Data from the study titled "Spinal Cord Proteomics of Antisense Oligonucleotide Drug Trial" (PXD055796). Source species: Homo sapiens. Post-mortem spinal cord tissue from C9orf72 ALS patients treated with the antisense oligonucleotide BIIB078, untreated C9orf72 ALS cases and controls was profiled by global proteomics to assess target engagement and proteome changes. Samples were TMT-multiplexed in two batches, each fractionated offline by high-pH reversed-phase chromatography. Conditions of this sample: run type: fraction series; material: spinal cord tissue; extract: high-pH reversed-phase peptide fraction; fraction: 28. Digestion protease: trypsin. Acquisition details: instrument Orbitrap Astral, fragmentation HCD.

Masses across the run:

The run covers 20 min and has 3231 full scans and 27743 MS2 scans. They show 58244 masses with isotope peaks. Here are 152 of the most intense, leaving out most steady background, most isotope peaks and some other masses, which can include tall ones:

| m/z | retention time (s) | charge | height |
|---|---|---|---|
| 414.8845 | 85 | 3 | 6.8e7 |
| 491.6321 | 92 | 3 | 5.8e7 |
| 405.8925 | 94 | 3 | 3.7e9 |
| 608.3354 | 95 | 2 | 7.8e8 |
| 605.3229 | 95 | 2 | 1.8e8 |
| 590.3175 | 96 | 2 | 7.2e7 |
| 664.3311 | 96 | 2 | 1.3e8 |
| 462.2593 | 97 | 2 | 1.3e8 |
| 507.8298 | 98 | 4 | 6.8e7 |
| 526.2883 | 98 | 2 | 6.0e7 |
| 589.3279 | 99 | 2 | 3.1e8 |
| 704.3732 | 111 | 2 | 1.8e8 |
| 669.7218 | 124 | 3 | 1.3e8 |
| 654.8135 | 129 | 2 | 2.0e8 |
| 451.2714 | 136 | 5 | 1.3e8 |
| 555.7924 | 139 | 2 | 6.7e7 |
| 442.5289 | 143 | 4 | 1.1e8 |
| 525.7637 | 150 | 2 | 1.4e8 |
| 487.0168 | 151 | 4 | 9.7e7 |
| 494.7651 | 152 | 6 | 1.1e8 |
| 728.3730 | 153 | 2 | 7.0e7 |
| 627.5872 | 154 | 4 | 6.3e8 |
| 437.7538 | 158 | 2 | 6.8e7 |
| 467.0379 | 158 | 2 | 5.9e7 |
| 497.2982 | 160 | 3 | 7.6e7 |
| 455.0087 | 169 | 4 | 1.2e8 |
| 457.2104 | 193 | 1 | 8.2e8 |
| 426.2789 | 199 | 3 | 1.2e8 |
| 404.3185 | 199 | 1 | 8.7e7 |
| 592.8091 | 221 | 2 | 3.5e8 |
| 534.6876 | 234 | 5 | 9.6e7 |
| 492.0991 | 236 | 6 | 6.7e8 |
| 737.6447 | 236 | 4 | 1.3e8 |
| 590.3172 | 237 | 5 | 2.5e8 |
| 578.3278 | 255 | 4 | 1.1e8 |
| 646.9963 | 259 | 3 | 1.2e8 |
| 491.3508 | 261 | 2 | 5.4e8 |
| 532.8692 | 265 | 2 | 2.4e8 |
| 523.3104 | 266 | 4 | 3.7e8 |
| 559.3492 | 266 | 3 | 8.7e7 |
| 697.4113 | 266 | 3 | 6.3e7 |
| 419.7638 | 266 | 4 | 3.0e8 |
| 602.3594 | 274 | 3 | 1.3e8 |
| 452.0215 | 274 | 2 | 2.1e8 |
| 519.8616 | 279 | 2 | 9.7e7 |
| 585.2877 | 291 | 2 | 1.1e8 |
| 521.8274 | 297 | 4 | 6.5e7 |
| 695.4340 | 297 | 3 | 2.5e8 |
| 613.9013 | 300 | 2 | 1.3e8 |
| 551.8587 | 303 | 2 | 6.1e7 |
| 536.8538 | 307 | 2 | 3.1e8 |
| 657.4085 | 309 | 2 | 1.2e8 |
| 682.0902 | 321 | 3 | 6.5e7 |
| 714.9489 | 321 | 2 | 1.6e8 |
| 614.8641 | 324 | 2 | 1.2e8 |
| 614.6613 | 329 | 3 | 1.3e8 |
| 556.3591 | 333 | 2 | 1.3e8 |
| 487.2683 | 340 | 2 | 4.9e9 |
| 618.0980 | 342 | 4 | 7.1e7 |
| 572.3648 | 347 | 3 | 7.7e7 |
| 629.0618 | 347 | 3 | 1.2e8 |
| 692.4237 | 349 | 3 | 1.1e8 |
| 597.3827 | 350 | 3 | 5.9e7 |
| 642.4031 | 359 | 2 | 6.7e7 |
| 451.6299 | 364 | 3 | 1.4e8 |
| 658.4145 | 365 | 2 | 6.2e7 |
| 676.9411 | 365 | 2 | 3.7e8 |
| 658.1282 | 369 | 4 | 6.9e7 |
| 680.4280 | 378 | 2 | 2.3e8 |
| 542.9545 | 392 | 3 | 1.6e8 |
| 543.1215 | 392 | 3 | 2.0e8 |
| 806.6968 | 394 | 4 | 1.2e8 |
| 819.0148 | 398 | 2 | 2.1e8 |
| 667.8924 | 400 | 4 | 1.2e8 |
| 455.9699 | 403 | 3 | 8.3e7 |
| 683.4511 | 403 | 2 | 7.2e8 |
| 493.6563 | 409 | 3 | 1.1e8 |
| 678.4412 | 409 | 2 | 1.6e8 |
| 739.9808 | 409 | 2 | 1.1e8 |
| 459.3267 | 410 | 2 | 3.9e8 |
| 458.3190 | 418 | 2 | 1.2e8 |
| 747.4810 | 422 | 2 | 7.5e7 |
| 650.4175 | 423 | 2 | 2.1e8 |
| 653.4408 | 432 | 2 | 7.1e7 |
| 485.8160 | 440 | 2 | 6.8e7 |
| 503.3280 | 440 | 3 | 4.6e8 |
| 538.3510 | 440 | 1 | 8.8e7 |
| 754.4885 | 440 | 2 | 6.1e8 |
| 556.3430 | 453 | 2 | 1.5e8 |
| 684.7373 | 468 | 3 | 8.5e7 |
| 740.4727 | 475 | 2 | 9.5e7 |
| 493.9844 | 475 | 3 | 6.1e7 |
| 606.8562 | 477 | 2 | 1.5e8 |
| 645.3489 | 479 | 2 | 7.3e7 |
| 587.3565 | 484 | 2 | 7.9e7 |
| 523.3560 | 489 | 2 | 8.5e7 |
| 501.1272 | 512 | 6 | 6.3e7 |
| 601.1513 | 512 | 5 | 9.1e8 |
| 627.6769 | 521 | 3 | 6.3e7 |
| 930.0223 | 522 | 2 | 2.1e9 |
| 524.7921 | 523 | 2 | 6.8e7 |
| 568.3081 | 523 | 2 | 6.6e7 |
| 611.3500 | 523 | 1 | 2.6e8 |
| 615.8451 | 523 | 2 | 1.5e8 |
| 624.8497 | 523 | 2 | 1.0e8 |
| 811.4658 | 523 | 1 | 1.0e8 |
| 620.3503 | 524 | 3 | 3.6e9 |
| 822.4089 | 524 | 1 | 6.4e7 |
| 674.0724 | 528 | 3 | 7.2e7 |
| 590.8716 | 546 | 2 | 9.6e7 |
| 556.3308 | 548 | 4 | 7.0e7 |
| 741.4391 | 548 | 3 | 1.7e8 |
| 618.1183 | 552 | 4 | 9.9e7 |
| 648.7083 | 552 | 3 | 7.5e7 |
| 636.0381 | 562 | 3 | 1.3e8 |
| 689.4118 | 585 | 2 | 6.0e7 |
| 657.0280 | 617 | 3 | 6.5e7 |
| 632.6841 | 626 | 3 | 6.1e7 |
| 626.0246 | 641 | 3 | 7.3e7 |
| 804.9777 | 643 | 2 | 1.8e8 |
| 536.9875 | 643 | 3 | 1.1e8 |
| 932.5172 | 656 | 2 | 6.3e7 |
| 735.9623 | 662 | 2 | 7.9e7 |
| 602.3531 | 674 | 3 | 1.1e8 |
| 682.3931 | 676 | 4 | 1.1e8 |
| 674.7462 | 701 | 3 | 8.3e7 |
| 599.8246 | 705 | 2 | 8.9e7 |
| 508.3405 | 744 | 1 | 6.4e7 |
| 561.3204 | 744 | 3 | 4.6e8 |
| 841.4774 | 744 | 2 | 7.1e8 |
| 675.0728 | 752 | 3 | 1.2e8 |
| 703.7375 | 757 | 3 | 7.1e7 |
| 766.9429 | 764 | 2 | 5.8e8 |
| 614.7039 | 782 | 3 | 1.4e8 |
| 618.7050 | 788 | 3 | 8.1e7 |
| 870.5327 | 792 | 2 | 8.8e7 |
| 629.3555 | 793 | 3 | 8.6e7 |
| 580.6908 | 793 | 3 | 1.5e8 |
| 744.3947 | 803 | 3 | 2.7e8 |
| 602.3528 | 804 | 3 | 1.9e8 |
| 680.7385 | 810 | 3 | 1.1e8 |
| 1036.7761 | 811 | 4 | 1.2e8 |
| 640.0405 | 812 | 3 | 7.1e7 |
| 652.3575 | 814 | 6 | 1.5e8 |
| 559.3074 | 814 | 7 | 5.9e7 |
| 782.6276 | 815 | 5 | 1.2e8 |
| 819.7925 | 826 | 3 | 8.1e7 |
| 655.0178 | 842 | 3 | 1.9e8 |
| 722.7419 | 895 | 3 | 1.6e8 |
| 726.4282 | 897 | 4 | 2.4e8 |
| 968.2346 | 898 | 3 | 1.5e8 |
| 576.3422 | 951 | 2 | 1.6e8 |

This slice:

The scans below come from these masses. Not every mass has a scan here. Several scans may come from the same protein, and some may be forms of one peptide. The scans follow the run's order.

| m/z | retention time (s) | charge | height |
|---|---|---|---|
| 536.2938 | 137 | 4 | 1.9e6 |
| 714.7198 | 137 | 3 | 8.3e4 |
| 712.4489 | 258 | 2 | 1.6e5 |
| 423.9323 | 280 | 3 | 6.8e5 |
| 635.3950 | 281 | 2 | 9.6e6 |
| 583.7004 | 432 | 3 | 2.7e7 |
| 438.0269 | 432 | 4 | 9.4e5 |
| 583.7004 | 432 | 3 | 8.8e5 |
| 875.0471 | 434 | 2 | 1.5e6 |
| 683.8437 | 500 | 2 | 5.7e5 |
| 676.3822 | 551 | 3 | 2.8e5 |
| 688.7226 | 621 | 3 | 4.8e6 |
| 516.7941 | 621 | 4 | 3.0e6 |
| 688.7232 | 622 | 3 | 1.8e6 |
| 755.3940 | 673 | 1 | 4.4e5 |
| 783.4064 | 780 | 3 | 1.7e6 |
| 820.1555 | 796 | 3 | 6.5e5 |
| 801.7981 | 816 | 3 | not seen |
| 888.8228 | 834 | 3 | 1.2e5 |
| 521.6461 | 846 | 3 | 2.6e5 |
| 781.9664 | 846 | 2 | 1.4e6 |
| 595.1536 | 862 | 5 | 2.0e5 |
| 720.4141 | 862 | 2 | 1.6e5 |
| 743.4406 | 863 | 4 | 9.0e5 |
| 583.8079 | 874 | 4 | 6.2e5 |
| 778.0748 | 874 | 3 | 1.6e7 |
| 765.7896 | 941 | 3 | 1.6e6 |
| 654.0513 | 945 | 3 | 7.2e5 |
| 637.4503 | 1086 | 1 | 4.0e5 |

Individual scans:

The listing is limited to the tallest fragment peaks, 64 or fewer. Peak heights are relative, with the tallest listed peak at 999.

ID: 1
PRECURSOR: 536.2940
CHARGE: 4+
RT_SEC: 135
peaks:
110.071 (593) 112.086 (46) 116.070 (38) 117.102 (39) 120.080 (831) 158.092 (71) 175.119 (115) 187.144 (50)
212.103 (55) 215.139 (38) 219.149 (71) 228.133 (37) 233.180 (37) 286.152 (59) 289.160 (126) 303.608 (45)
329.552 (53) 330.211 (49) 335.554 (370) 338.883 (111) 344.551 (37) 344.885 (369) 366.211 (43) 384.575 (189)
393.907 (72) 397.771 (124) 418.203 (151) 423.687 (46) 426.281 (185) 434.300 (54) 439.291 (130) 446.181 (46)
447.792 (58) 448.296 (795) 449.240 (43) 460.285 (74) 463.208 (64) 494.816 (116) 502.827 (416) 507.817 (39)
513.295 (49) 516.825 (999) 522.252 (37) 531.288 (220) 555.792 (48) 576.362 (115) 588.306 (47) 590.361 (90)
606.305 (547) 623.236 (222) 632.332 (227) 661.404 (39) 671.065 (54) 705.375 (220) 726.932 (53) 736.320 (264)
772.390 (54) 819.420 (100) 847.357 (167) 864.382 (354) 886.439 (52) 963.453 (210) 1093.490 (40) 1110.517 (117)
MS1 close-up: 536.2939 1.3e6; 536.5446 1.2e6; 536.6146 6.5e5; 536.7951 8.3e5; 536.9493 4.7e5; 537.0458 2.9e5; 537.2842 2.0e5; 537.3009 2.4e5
Best candidate: (+304.21)-K(+304.21)GTHFVQLC(+57.02)C(+57.02)QR (confidence 99%)
Protein: Methylcrotonoyl-CoA carboxylase beta chain, mitochondrial (MCCC2, Q9HCC0)
Labelled peaks: 175.119 is y(1); 463.208 is y(3); 623.236 is y(4); 736.320 is y(5); 864.382 is y(6); 963.453 is y(7); 1110.517 is y(8); 397.771 is b(2)^2; 448.296 is b(3)^2; 516.825 is b(4)^2; 344.885 is b(4)^3; 590.361 is b(5)^2; 393.907 is b(5)^3; 158.092 is y(1)-NH3; 286.152 is y(2)-NH3; 446.181 is y(3)-NH3; 303.608 is y(4)-NH3^2; 847.357 is y(6)-NH3; 1093.490 is y(8)-NH3; 439.291 is b(3)-H2O^2; 507.817 is b(4)-H2O^2; 228.133 is internal VQ; 110.071 is H immonium; 112.086 is R-NH3 immonium; 120.080 is F immonium

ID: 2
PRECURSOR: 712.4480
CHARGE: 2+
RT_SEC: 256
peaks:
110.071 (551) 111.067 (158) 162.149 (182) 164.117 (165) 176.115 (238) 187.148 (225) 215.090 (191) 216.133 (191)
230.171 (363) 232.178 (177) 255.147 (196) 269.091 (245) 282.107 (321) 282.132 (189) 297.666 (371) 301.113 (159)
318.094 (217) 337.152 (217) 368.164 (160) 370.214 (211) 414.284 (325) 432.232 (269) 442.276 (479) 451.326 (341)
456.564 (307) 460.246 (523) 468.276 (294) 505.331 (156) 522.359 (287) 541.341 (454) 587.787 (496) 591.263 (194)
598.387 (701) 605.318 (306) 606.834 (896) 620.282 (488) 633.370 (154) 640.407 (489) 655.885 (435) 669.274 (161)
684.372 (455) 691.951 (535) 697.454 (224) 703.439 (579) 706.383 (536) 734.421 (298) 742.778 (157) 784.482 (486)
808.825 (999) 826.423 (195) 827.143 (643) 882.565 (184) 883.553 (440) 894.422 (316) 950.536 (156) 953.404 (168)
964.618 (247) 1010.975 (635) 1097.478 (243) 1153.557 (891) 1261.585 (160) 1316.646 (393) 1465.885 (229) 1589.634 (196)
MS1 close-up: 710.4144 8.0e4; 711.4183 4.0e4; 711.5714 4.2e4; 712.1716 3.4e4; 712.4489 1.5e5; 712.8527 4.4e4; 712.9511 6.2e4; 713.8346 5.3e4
Best candidate: (+304.21)-HVVSVFK(+304.21) (confidence 99%)
Protein: Protein furry homolog-like (FRYL, O94915) (or a close relative)
Labelled peaks: 451.326 is y(1); 598.387 is y(2); 697.454 is y(3); 784.482 is y(4); 883.553 is y(5); 442.276 is b(1); 541.341 is b(2); 640.407 is b(3); 964.618 is y(6)-H2O; 414.284 is a(1); 703.439 is precursor-H2O^2; 110.071 is H immonium

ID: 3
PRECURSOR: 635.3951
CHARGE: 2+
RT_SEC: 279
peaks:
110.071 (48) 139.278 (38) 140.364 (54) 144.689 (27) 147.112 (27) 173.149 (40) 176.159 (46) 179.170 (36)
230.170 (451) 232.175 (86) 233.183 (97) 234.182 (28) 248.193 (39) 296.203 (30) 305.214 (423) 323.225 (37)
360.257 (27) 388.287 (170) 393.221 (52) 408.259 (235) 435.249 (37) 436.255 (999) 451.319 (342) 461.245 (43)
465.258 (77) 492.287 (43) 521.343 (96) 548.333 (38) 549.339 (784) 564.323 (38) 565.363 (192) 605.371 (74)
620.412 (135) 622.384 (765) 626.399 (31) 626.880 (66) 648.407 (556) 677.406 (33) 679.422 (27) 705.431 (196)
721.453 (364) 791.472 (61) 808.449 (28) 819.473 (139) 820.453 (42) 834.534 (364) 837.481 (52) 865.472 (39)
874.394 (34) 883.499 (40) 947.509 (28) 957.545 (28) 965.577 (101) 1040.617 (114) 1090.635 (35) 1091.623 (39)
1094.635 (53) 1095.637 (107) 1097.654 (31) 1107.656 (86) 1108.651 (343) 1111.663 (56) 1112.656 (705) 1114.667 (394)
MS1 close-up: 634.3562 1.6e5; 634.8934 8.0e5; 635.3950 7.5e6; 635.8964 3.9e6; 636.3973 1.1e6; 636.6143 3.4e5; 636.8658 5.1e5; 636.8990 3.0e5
Best candidate: (+304.21)-MAGIAAK(+304.21) (confidence 85%)
Protein: Calpain-2 catalytic subunit (CAPN2, P17655)
Labelled peaks: 451.319 is y(1); 834.534 is y(6); 436.255 is b(1); 564.323 is b(3); 677.406 is b(4); 819.473 is b(6); 408.259 is a(1); 791.472 is a(6); 626.399 is precursor-H2O^2; 626.880 is precursor-NH3^2; 305.214 is whole tag

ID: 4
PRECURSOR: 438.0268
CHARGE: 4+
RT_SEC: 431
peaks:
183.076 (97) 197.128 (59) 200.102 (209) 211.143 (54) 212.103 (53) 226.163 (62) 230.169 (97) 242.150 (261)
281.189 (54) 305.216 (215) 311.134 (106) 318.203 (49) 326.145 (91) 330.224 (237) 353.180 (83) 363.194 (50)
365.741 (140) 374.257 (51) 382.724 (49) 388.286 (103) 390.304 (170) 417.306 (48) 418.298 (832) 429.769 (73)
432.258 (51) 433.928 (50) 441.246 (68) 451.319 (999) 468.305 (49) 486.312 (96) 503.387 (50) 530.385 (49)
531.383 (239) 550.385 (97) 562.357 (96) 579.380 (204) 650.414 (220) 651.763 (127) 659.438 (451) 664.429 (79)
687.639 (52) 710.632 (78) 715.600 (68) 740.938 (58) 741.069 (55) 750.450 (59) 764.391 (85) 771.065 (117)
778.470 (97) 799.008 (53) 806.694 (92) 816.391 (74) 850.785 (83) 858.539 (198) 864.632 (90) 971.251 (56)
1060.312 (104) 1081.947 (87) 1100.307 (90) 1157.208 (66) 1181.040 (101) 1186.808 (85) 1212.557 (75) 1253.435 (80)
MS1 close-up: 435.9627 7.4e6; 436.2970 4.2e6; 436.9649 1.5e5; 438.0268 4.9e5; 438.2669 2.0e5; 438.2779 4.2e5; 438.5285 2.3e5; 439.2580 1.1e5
Best candidate: (+304.21)-LLQAQLQAQK(+304.21) (confidence 99%)
Protein: Pre-B-cell leukemia transcription factor-interacting protein 1 (PBXIP1, Q96AQ6)
Labelled peaks: 451.319 is y(1); 226.163 is y(1)^2; 579.380 is y(2); 650.414 is y(3); 778.470 is y(4); 418.298 is b(1); 531.383 is b(2); 659.438 is b(3); 858.539 is b(5); 562.357 is y(2)-NH3; 390.304 is a(1); 503.387 is a(2); 200.102 is internal QA; 242.150 is internal LQ; 441.246 is internal LQAQ; 305.216 is whole tag

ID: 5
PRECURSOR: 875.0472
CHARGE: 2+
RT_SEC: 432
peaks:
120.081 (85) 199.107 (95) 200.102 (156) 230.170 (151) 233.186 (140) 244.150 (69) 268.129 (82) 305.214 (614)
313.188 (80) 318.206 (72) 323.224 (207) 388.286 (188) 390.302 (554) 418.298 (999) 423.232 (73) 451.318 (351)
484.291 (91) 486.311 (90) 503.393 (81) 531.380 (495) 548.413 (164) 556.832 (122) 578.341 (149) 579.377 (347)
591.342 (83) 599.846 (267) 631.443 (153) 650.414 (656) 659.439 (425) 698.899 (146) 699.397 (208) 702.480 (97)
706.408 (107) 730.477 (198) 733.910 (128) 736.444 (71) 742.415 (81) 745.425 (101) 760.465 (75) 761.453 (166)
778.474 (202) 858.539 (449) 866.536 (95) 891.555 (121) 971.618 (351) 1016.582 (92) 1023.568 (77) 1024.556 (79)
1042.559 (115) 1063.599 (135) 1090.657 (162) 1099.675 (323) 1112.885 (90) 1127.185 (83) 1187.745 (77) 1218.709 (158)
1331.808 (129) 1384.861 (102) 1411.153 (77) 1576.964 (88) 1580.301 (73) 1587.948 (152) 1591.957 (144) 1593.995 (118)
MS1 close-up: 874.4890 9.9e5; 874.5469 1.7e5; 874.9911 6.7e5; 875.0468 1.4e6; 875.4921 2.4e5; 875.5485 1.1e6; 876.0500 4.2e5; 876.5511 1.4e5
Same neutral mass as scan 4, at another charge and at about the same time. Shared peaks include that scan's b(1), b(2), b(3), b(5), y(1), y(2), y(3) and y(4).
Best candidate: (+304.21)-LLQAQLQAQK(+304.21) (confidence 99%)
Protein: Pre-B-cell leukemia transcription factor-interacting protein 1 (PBXIP1, Q96AQ6)
Labelled peaks: 451.318 is y(1); 579.377 is y(2); 650.414 is y(3); 778.474 is y(4); 891.555 is y(5); 1090.657 is y(7); 1218.709 is y(8); 418.298 is b(1); 531.380 is b(2); 659.439 is b(3); 730.477 is b(4); 858.539 is b(5); 971.618 is b(6); 1099.675 is b(7); 760.465 is y(4)-H2O; 761.453 is y(4)-NH3; 390.302 is a(1); 631.443 is a(3); 702.480 is a(4); 866.536 is precursor-NH3^2; 200.102 is internal QA; 313.188 is internal LQA; 305.214 is whole tag

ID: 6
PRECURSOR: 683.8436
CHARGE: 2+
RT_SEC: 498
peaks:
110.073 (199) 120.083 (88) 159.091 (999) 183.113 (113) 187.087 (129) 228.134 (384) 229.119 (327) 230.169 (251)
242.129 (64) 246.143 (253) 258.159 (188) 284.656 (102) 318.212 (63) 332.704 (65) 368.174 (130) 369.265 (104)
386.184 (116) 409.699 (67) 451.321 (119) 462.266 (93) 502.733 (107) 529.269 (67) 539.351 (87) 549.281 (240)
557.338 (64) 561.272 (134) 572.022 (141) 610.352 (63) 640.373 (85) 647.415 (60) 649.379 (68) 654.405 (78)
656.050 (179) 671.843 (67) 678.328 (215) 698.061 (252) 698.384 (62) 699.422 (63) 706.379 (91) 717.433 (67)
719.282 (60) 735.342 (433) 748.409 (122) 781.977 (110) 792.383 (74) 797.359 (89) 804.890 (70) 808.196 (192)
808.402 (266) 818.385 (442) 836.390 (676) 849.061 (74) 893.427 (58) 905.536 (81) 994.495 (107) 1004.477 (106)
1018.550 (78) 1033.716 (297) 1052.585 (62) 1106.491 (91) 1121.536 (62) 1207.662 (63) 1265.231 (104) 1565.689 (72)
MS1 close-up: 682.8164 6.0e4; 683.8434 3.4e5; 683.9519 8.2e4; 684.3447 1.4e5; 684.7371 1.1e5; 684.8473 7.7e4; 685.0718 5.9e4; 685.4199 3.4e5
Best candidate: (+304.21)-EDEGTWVQV (confidence 98%)
Protein: Myelin-associated glycoprotein (MAG, P20916)
Labelled peaks: 246.143 is y(2); 549.281 is b(2); 678.328 is b(3); 735.342 is b(4); 836.390 is b(5); 1121.536 is b(7); 228.134 is y(2)-H2O; 229.119 is y(2)-NH3; 818.385 is b(5)-H2O; 159.091 is W immonium

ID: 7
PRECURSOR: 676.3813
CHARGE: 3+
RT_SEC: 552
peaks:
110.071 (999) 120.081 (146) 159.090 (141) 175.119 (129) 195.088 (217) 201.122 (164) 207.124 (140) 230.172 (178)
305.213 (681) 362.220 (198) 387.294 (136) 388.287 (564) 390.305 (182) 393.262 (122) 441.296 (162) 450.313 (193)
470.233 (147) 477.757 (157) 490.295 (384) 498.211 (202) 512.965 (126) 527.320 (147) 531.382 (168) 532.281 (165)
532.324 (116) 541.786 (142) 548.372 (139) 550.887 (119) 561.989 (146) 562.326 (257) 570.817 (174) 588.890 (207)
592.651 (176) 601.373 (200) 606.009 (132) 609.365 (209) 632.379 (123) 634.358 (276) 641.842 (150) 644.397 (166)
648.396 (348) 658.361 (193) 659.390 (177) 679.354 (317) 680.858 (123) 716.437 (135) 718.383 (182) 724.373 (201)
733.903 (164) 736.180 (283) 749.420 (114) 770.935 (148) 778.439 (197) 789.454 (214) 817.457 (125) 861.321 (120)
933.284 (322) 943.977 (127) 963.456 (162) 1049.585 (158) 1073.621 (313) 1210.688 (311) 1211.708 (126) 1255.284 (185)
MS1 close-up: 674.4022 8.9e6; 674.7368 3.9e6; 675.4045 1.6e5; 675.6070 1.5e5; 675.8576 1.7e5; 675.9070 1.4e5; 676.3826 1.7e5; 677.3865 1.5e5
Best candidate: (+304.21)-GQPMVHGALSLALSSVR (confidence 99%)
Protein: Tyrosine-protein phosphatase non-receptor type 23 (PTPN23, Q9H3S7)
Labelled peaks: 175.119 is y(1); 632.379 is y(6); 1073.621 is y(11); 1210.688 is y(12); 490.295 is b(2); 718.383 is b(4); 817.457 is b(5); 477.757 is b(6)^2; 541.786 is b(8)^2; 641.842 is b(10)^2; 733.903 is b(12)^2; 789.454 is a(5); 110.071 is H immonium; 305.213 is whole tag

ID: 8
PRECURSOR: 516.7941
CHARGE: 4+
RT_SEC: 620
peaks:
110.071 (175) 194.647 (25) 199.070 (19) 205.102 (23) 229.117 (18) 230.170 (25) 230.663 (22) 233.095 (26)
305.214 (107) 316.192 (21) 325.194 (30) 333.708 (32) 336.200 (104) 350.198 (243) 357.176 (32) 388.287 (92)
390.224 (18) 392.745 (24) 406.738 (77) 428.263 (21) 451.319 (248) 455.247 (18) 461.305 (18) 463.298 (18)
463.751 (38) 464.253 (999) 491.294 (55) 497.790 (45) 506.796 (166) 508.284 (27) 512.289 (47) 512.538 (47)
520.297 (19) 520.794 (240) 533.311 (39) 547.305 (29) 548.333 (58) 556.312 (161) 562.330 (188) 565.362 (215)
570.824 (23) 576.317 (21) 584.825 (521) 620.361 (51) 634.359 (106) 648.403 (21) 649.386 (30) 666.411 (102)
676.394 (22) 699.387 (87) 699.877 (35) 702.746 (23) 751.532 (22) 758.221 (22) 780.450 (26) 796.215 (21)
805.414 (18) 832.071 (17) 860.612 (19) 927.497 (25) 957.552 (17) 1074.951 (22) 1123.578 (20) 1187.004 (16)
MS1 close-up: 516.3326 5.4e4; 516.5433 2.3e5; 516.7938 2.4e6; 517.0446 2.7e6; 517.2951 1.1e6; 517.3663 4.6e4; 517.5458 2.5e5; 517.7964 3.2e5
Best candidate: (+304.21)-WAHLDIAGVMTNK(+304.21) (confidence 99%)
Protein: Cytosol aminopeptidase (LAP3, P28838)
Labelled peaks: 451.319 is y(1); 565.362 is y(2); 666.411 is y(3); 333.708 is y(3)^2; 491.294 is b(1); 562.330 is b(2); 699.387 is b(3); 350.198 is b(3)^2; 406.738 is b(4)^2; 927.497 is b(5); 464.253 is b(5)^2; 520.794 is b(6)^2; 556.312 is b(7)^2; 584.825 is b(8)^2; 634.359 is b(9)^2; 699.877 is b(10)^2; 548.333 is y(2)-NH3; 648.403 is y(3)-H2O; 649.386 is y(3)-NH3; 325.194 is y(3)-NH3^2; 390.224 is y(4)-H2O^2; 455.247 is b(5)-H2O^2; 547.305 is b(7)-H2O^2; 463.298 is a(1); 512.289 is precursor-H2O^4; 512.538 is precursor-NH3^4; 205.102 is internal MT-CO; 229.117 is internal LD; 233.095 is internal MT; 357.176 is internal DIAG; 110.071 is H immonium; 305.214 is whole tag

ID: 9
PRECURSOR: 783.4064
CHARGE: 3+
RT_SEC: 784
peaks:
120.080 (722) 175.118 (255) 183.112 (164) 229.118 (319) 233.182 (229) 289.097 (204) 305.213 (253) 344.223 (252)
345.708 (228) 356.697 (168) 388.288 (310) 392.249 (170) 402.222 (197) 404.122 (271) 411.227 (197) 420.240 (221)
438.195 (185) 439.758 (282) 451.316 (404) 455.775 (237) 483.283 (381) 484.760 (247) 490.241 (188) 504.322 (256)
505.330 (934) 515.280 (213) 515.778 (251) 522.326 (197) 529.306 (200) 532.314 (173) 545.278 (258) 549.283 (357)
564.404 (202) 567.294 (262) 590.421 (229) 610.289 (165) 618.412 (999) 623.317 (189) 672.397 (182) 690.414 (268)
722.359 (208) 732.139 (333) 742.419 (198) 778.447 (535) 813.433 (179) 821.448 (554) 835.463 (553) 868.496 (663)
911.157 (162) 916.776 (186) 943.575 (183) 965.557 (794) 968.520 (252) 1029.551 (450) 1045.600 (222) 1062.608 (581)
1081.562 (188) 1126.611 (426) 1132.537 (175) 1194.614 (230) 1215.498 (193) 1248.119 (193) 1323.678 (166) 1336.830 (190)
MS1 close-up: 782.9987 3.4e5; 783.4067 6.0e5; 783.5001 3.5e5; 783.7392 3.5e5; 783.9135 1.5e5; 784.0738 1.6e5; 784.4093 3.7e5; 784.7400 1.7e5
Best candidate: (+304.21)-SLLC(+57.02)GADSNPPPLLTWM(+15.99)R (confidence 98%)
Protein: Myelin-associated glycoprotein (MAG, P20916)
Labelled peaks: 175.118 is y(1); 722.359 is y(5); 1029.551 is y(8); 515.280 is y(8)^2; 1126.611 is y(9); 392.249 is b(1); 505.330 is b(2); 618.412 is b(3); 778.447 is b(4); 835.463 is b(5); 545.278 is y(4)-CH4SO; 868.496 is y(7)-CH4SO; 965.557 is y(8)-CH4SO; 483.283 is y(8)-CH4SO^2; 1062.608 is y(9)-CH4SO; 590.421 is a(3); 289.097 is internal C(+57.02)GA; 404.122 is internal C(+57.02)GAD; 522.326 is internal PPLLT; 305.213 is whole tag; 515.778 is y(8)^2+i

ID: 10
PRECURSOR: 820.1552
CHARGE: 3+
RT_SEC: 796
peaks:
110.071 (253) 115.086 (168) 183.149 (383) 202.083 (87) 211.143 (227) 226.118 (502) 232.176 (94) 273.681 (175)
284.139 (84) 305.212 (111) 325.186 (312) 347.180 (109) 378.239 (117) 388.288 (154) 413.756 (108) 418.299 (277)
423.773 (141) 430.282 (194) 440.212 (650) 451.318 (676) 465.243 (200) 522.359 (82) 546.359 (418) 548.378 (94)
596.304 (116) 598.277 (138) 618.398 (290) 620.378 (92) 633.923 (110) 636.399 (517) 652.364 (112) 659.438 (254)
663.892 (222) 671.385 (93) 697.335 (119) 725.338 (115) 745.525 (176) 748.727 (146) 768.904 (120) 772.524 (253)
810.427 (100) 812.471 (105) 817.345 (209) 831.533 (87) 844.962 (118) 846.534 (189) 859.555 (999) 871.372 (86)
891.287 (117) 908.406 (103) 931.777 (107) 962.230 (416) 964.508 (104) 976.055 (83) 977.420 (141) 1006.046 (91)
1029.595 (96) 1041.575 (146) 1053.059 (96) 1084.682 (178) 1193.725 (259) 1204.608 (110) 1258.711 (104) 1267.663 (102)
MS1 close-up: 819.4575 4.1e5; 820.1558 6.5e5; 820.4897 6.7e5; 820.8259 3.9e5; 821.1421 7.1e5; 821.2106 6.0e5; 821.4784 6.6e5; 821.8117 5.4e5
Best candidate: (+304.21)-LQLLSPQVDINSPINAK(+304.21) (confidence 99%)
Protein: Protein furry homolog-like (FRYL, O94915)
Labelled peaks: 451.318 is y(1); 522.359 is y(2); 636.399 is y(3); 846.534 is y(5); 423.773 is y(5)^2; 418.299 is b(1); 546.359 is b(2); 659.438 is b(3); 772.524 is b(4); 859.555 is b(5); 1084.682 is b(7); 1029.595 is y(7)-H2O; 1258.711 is y(9)-NH3; 325.186 is internal PQV; 440.212 is internal PQVD; 305.212 is whole tag

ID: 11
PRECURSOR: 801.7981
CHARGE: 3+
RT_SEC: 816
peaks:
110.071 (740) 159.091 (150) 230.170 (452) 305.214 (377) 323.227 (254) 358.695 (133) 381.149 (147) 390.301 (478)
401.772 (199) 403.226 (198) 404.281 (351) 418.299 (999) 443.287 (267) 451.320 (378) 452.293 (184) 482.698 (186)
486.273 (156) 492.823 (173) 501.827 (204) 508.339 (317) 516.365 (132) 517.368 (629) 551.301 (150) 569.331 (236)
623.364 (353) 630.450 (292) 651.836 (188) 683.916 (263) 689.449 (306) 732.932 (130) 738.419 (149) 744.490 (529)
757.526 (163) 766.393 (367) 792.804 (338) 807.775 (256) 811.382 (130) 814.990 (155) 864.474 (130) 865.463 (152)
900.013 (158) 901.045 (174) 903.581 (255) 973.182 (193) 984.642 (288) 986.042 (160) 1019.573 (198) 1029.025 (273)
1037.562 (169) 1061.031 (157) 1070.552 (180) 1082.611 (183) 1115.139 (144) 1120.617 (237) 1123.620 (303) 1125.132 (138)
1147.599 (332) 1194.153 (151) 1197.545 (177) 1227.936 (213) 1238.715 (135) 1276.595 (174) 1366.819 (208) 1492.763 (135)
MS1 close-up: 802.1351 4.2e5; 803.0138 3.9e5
Best candidate: (+304.21)-VVSVLTVVHQDWLN(+0.98)GK(+304.21) (confidence 99%)
Protein: Immunoglobulin heavy constant gamma 2 (IGHG2, P01859)
Labelled peaks: 451.320 is y(1); 508.339 is y(2); 623.364 is y(3); 1037.562 is y(6); 651.836 is y(8)^2; 404.281 is b(1); 689.449 is b(4); 903.581 is b(6); 1366.819 is b(10); 683.916 is b(10)^2; 1147.599 is y(7)-H2O; 984.642 is b(7)-H2O; 732.932 is b(11)-NH3^2; 381.149 is internal HQD; 110.071 is H immonium; 159.091 is W immonium; 305.214 is whole tag

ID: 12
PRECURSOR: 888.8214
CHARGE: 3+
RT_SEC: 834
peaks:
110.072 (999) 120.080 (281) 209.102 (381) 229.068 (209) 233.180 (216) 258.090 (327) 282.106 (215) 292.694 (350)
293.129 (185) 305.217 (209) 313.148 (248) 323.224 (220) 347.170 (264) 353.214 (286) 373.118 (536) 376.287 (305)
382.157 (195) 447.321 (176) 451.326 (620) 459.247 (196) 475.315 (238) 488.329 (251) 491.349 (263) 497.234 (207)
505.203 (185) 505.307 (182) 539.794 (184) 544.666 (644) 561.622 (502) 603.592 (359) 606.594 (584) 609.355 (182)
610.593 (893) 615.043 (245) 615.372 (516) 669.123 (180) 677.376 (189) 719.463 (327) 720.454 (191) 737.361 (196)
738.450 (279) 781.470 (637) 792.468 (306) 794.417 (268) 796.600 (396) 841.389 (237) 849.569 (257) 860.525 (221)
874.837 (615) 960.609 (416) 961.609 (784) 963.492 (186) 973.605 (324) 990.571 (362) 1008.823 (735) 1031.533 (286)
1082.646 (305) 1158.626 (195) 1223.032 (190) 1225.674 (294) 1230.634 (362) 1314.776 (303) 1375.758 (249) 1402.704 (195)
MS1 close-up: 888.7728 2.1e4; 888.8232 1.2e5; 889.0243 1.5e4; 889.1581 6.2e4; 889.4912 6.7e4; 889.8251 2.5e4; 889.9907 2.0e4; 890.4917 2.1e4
Best candidate: (+304.21)-ITTVLQPC(+57.02)DLFYQTTQK(+304.21) (confidence 90%)
Protein: Intermembrane lipid transfer protein VPS13A (VPS13A, Q96RL7)
Labelled peaks: 451.326 is y(1); 781.470 is y(4); 719.463 is b(4); 960.609 is b(6); 491.349 is a(2); 120.080 is F immonium

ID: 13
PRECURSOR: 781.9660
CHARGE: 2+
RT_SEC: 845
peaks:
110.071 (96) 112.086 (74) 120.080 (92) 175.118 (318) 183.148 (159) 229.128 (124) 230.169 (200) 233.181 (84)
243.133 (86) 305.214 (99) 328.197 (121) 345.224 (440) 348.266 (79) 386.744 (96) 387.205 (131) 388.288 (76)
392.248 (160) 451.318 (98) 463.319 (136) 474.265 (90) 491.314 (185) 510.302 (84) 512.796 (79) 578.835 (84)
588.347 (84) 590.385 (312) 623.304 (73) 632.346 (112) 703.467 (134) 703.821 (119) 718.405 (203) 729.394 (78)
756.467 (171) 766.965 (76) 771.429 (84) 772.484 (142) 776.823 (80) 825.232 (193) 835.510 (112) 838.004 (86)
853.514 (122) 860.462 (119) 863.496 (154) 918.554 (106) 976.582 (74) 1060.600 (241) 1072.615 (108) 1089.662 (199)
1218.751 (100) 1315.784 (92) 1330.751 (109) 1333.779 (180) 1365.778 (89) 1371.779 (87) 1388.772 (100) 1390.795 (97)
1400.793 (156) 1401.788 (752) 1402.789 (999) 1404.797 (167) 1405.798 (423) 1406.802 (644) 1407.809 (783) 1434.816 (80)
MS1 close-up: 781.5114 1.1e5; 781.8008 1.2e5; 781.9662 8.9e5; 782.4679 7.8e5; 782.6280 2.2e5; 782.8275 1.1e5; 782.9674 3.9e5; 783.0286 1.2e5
Best candidate: (+304.21)-SVVLC(+57.02)LLEVAR (confidence 99%)
Protein: GAS2-like protein 1 (GAS2L1, Q99501)
Labelled peaks: 175.118 is y(1); 345.224 is y(3); 474.265 is y(4); 860.462 is y(7); 1072.615 is y(9); 392.248 is b(1); 491.314 is b(2); 590.385 is b(3); 703.467 is b(4); 863.496 is b(5); 976.582 is b(6); 1089.662 is b(7); 229.128 is y(2)-NH3; 328.197 is y(3)-NH3; 463.319 is a(2); 387.205 is internal LC(+57.02)L; 112.086 is R-NH3 immonium; 305.214 is whole tag

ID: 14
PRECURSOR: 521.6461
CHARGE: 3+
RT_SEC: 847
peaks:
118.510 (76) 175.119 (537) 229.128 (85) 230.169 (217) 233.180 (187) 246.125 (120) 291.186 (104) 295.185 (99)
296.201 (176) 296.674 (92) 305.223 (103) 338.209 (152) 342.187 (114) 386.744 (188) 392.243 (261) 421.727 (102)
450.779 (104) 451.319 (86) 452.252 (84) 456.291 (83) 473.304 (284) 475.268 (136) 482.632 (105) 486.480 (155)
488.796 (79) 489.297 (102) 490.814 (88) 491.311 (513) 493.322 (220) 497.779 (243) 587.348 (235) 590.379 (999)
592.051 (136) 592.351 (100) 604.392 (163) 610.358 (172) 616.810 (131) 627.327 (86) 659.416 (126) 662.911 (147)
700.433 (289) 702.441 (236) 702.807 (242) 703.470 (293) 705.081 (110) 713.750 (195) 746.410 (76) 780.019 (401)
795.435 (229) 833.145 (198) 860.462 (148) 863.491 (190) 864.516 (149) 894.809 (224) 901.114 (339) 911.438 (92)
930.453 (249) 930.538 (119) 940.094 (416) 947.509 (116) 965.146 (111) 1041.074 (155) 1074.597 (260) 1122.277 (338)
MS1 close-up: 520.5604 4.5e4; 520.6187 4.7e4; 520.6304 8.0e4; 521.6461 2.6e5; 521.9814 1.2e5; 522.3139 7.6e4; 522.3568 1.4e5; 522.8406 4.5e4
Same neutral mass as scan 13, at another charge and at about the same time. Shared peaks include scan 13's b(1), b(2), b(3), b(4), b(5), y(1) and y(7).
Best candidate: (+304.21)-SVVLC(+57.02)LLEVAR (confidence 99%)
Protein: GAS2-like protein 1 (GAS2L1, Q99501)
Labelled peaks: 175.119 is y(1); 587.348 is y(5); 700.433 is y(6); 860.462 is y(7); 392.243 is b(1); 491.311 is b(2); 590.379 is b(3); 703.470 is b(4); 863.491 is b(5); 229.128 is y(2)-NH3; 421.727 is y(7)-H2O^2; 473.304 is b(2)-H2O

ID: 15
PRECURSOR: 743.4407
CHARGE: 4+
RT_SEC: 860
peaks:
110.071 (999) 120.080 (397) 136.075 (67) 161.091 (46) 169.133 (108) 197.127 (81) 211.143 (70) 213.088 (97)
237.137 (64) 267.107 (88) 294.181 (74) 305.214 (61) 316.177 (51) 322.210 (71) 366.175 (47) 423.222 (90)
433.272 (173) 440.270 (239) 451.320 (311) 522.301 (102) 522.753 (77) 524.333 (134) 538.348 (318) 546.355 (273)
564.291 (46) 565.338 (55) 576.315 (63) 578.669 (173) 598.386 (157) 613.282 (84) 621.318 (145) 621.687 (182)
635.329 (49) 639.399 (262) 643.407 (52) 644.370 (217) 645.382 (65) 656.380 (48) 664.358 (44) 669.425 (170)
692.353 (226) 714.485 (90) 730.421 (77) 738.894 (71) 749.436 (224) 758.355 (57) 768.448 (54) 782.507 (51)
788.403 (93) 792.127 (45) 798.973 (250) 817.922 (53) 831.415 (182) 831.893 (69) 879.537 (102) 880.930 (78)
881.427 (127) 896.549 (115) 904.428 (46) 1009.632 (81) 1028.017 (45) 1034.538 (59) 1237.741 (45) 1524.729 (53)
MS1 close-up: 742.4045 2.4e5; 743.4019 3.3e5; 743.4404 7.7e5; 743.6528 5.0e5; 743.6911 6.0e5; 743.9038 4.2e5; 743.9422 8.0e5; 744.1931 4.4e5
Best candidate: (+304.21)-QIPVHPVPDPLVHEVLNLAFK(+304.21) (confidence 99%)
Protein: Protein furry homolog-like (FRYL, O94915)
Labelled peaks: 451.320 is y(1); 598.386 is y(2); 669.425 is y(3); 782.507 is y(4); 896.549 is y(5); 1009.632 is y(6); 1237.741 is y(8); 433.272 is b(1); 546.355 is b(2); 643.407 is b(3); 879.537 is b(5); 440.270 is b(5)^2; 644.370 is b(9)^2; 749.436 is b(11)^2; 798.973 is b(12)^2; 578.669 is b(13)^3; 621.687 is b(14)^3; 730.421 is b(17)^3; 169.133 is internal PV-CO; 197.127 is internal PV; 211.143 is internal IP; 213.088 is internal PD; 267.107 is internal HE; 294.181 is internal PVP; 366.175 is internal VHE; 423.222 is internal PDPL; 576.315 is internal PLVHE; 110.071 is H immonium; 120.080 is F immonium; 305.214 is whole tag

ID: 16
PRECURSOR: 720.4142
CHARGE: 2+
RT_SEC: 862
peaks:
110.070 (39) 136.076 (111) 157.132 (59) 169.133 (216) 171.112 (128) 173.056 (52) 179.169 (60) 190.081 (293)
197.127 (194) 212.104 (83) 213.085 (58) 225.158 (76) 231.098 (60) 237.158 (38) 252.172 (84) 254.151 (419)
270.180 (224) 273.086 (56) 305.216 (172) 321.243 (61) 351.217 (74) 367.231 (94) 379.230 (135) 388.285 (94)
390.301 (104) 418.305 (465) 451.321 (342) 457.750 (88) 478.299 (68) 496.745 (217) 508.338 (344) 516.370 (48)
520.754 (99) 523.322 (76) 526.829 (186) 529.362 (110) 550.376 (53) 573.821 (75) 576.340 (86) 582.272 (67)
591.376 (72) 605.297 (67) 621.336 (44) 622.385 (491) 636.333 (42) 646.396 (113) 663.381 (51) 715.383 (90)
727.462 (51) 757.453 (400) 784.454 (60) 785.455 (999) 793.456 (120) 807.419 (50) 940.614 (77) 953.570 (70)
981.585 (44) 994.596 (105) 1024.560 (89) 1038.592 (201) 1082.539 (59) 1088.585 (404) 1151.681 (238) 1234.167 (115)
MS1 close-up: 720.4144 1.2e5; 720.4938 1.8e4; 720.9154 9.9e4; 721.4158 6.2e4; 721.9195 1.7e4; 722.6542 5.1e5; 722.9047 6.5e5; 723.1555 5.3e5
Best candidate: (+304.21)-IFGYPVGIVGN (confidence 99%)
Protein: Methylcrotonoyl-CoA carboxylase beta chain, mitochondrial (MCCC2, Q9HCC0)
Labelled peaks: 190.081 is y(2); 418.305 is b(1); 622.385 is b(3); 785.455 is b(4); 981.585 is b(6); 1038.592 is b(7); 1151.681 is b(8); 173.056 is y(2)-NH3; 390.301 is a(1); 757.453 is a(4); 254.151 is internal PVG; 270.180 is internal VGI; 523.322 is internal PVGIVG; 136.076 is Y immonium; 305.216 is whole tag

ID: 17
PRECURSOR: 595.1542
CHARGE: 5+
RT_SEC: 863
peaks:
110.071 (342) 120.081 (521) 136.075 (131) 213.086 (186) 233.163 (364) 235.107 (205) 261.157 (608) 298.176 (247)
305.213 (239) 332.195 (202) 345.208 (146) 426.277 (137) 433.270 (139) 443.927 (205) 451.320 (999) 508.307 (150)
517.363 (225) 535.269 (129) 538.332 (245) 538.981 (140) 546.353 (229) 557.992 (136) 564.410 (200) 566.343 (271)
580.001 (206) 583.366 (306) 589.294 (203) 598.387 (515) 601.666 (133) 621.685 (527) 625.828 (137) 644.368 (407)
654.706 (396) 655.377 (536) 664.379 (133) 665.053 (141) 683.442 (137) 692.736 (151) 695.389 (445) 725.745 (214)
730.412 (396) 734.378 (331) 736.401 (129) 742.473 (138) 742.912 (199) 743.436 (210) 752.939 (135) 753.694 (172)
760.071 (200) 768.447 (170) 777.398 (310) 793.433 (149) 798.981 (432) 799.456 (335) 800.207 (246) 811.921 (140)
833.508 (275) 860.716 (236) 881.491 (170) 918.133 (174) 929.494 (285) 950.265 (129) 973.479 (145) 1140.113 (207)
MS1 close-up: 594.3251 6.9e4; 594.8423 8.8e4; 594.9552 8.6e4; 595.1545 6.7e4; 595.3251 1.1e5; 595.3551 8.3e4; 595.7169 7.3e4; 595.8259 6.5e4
Best candidate: (+304.21)-QIPVHPVPDPLVHEVLNLAFK(+304.21) picked at isotope +1 (confidence 99%)
Protein: Protein furry homolog-like (FRYL, O94915)
Labelled peaks: 451.320 is y(1); 598.387 is y(2); 433.270 is b(1); 546.353 is b(2); 742.473 is b(4); 538.332 is b(7)^2; 644.368 is b(9)^2; 798.981 is b(12)^2; 621.685 is b(14)^3; 654.706 is b(15)^3; 730.412 is b(17)^3; 833.508 is y(12)-H2O^2; 743.436 is precursor^4; 332.195 is internal LAF; 110.071 is H immonium; 120.081 is F immonium; 305.213 is whole tag

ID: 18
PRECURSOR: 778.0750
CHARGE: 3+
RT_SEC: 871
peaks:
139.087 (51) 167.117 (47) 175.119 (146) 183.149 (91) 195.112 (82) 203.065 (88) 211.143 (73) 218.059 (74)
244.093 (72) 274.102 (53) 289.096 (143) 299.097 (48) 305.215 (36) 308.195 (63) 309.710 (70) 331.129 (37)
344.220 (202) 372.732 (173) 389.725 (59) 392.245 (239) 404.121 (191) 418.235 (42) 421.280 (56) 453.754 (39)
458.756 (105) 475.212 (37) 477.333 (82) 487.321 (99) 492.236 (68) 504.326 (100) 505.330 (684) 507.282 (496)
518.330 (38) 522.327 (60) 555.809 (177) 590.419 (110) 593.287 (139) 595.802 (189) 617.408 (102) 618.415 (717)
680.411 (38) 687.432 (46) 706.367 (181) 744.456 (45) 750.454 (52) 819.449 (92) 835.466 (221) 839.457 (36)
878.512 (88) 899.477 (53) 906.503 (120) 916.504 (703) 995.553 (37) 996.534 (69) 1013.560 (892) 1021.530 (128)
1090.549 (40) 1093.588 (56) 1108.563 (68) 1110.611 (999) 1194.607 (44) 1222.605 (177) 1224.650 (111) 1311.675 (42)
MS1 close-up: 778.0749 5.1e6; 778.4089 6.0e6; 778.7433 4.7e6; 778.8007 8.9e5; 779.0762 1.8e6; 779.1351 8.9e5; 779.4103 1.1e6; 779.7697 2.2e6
Against scan 9, the neutral mass is about 15.99 Da lighter. The peaks in common include scan 9's b(1), b(2), b(3), b(5) and y(1). Moved by the same mass, divided by the ion's charge: scan 9's y(5) to 706.367, y(8) to 1013.560, y(8)^2 to 507.282, y(9) to 1110.611.
Best candidate: (+304.21)-SLLC(+57.02)GADSNPPPLLTWMR (confidence 99%)
Protein: Myelin-associated glycoprotein (MAG, P20916)
Labelled peaks: 175.119 is y(1); 492.236 is y(3); 593.287 is y(4); 706.367 is y(5); 819.449 is y(6); 916.504 is y(7); 458.756 is y(7)^2; 1013.560 is y(8); 507.282 is y(8)^2; 1110.611 is y(9); 555.809 is y(9)^2; 1224.650 is y(10); 1311.675 is y(11); 392.245 is b(1); 505.330 is b(2); 618.415 is b(3); 835.466 is b(5); 906.503 is b(6); 1021.530 is b(7); 1108.563 is b(8); 1222.605 is b(9); 475.212 is y(3)-NH3; 899.477 is y(7)-NH3; 995.553 is y(8)-H2O; 996.534 is y(8)-NH3; 1093.588 is y(9)-NH3; 487.321 is b(2)-H2O; 1090.549 is b(8)-H2O; 477.333 is a(2); 590.419 is a(3); 878.512 is a(6); 1194.607 is a(9); 167.117 is internal PP-CO; 183.149 is internal PL-CO; 195.112 is internal PP; 203.065 is internal DS; 211.143 is internal PL; 218.059 is internal C(+57.02)G; 244.093 is internal GAD; 274.102 is internal ADS; 289.096 is internal C(+57.02)GA; 308.195 is internal PPL; 404.121 is internal C(+57.02)GAD; 421.280 is internal PPLL; 518.330 is internal PPPLL; 522.327 is internal PPLLT; 305.215 is whole tag

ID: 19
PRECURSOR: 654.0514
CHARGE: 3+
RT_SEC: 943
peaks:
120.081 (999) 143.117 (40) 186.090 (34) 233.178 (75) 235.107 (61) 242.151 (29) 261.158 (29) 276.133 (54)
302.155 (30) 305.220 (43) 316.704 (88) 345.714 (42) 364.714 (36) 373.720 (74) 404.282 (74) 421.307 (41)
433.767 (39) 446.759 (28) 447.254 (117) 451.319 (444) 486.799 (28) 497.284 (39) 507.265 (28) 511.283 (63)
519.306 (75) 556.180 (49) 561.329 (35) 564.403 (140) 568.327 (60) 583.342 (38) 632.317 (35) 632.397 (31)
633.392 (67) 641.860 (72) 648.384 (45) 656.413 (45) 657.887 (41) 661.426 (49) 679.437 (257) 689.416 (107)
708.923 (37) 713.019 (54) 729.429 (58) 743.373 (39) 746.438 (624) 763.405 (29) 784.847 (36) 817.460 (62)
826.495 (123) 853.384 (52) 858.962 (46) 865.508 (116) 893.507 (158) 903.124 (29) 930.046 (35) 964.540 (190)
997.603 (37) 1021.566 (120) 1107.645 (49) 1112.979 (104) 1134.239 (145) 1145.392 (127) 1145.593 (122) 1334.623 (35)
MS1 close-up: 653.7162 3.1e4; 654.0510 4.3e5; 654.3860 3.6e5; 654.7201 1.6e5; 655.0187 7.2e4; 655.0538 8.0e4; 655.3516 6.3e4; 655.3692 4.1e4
Best candidate: (+304.21)-VDLGGFAGLFDLK(+304.21) (confidence 99%)
Protein: Trifunctional purine biosynthetic protein adenosine-3 (GART, P22102)
Labelled peaks: 451.319 is y(1); 564.403 is y(2); 679.437 is y(3); 826.495 is y(4); 404.282 is b(1); 519.306 is b(2); 632.397 is b(3); 689.416 is b(4); 746.438 is b(5); 893.507 is b(6); 964.540 is b(7); 1021.566 is b(8); 661.426 is y(3)-H2O; 865.508 is a(6); 648.384 is precursor-NH3^3; 242.151 is internal AGL; 261.158 is internal LF; 276.133 is internal GFA; 120.081 is F immonium

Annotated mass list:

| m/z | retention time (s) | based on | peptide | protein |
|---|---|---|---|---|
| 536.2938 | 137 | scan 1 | (+304.21)-K(+304.21)GTHFVQLC(+57.02)C(+57.02)QR | MCCC2 |
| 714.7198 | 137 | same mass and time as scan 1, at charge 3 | (+304.21)-K(+304.21)GTHFVQLC(+57.02)C(+57.02)QR | MCCC2 |
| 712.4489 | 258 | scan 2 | (+304.21)-HVVSVFK(+304.21) | FRYL (or a close relative) |
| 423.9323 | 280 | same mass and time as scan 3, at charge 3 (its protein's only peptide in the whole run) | (+304.21)-MAGIAAK(+304.21) | CAPN2 (rests on one peptide) |
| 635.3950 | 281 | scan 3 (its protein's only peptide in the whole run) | (+304.21)-MAGIAAK(+304.21) | CAPN2 (rests on one peptide) |
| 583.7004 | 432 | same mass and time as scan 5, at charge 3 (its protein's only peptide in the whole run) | (+304.21)-LLQAQLQAQK(+304.21) | PBXIP1 (rests on one peptide) |
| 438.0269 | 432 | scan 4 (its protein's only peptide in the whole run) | (+304.21)-LLQAQLQAQK(+304.21) | PBXIP1 (rests on one peptide) |
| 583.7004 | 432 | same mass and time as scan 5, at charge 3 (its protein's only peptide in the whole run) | (+304.21)-LLQAQLQAQK(+304.21) | PBXIP1 (rests on one peptide) |
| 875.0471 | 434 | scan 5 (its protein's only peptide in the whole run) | (+304.21)-LLQAQLQAQK(+304.21) | PBXIP1 (rests on one peptide) |
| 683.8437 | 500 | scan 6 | (+304.21)-EDEGTWVQV | MAG |
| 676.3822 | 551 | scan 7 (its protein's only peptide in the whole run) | (+304.21)-GQPMVHGALSLALSSVR | PTPN23 (rests on one peptide) |
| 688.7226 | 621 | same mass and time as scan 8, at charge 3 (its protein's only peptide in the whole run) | (+304.21)-WAHLDIAGVMTNK(+304.21) | LAP3 (rests on one peptide) |
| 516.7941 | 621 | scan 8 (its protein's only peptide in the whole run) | (+304.21)-WAHLDIAGVMTNK(+304.21) | LAP3 (rests on one peptide) |
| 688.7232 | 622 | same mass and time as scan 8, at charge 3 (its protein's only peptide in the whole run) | (+304.21)-WAHLDIAGVMTNK(+304.21) | LAP3 (rests on one peptide) |
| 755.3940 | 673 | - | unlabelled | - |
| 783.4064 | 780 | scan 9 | (+304.21)-SLLC(+57.02)GADSNPPPLLTWM(+15.99)R | MAG |
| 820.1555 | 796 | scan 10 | (+304.21)-LQLLSPQVDINSPINAK(+304.21) | FRYL |
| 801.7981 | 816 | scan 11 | (+304.21)-VVSVLTVVHQDWLN(+0.98)GK(+304.21) | IGHG2 |
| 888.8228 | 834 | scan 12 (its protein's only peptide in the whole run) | (+304.21)-ITTVLQPC(+57.02)DLFYQTTQK(+304.21) | VPS13A (rests on one peptide) |
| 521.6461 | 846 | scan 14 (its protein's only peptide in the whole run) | (+304.21)-SVVLC(+57.02)LLEVAR | GAS2L1 (rests on one peptide) |
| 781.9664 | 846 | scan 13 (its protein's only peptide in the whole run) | (+304.21)-SVVLC(+57.02)LLEVAR | GAS2L1 (rests on one peptide) |
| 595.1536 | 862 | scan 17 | (+304.21)-QIPVHPVPDPLVHEVLNLAFK(+304.21) picked at isotope +1 | FRYL |
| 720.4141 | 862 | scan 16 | (+304.21)-IFGYPVGIVGN | MCCC2 |
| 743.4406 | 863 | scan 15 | (+304.21)-QIPVHPVPDPLVHEVLNLAFK(+304.21) | FRYL |
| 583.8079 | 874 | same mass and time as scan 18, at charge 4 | (+304.21)-SLLC(+57.02)GADSNPPPLLTWMR | MAG |
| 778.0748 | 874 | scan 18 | (+304.21)-SLLC(+57.02)GADSNPPPLLTWMR | MAG |
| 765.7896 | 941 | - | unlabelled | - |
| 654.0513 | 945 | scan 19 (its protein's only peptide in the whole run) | (+304.21)-VDLGGFAGLFDLK(+304.21) | GART (rests on one peptide) |
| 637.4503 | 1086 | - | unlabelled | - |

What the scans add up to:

- Scans 1 and 16: 2 peptides of Methylcrotonoyl-CoA carboxylase beta chain, mitochondrial (MCCC2, Q9HCC0). These scans cover residues 362-372 and 383-394 of its 563 residues.
- Scans 2, 10, 15 and 17: 3 peptides of Protein furry homolog-like (FRYL, O94915). These scans cover residues 137-157, 833-849 and 1790-1796 of its 3013 residues. 1 of the peptides could also come from a close relative.
- Scans 6, 9 and 18: 2 peptides of Myelin-associated glycoprotein (MAG, P20916). These scans cover residues 191-199 and 258-275 of its 626 residues.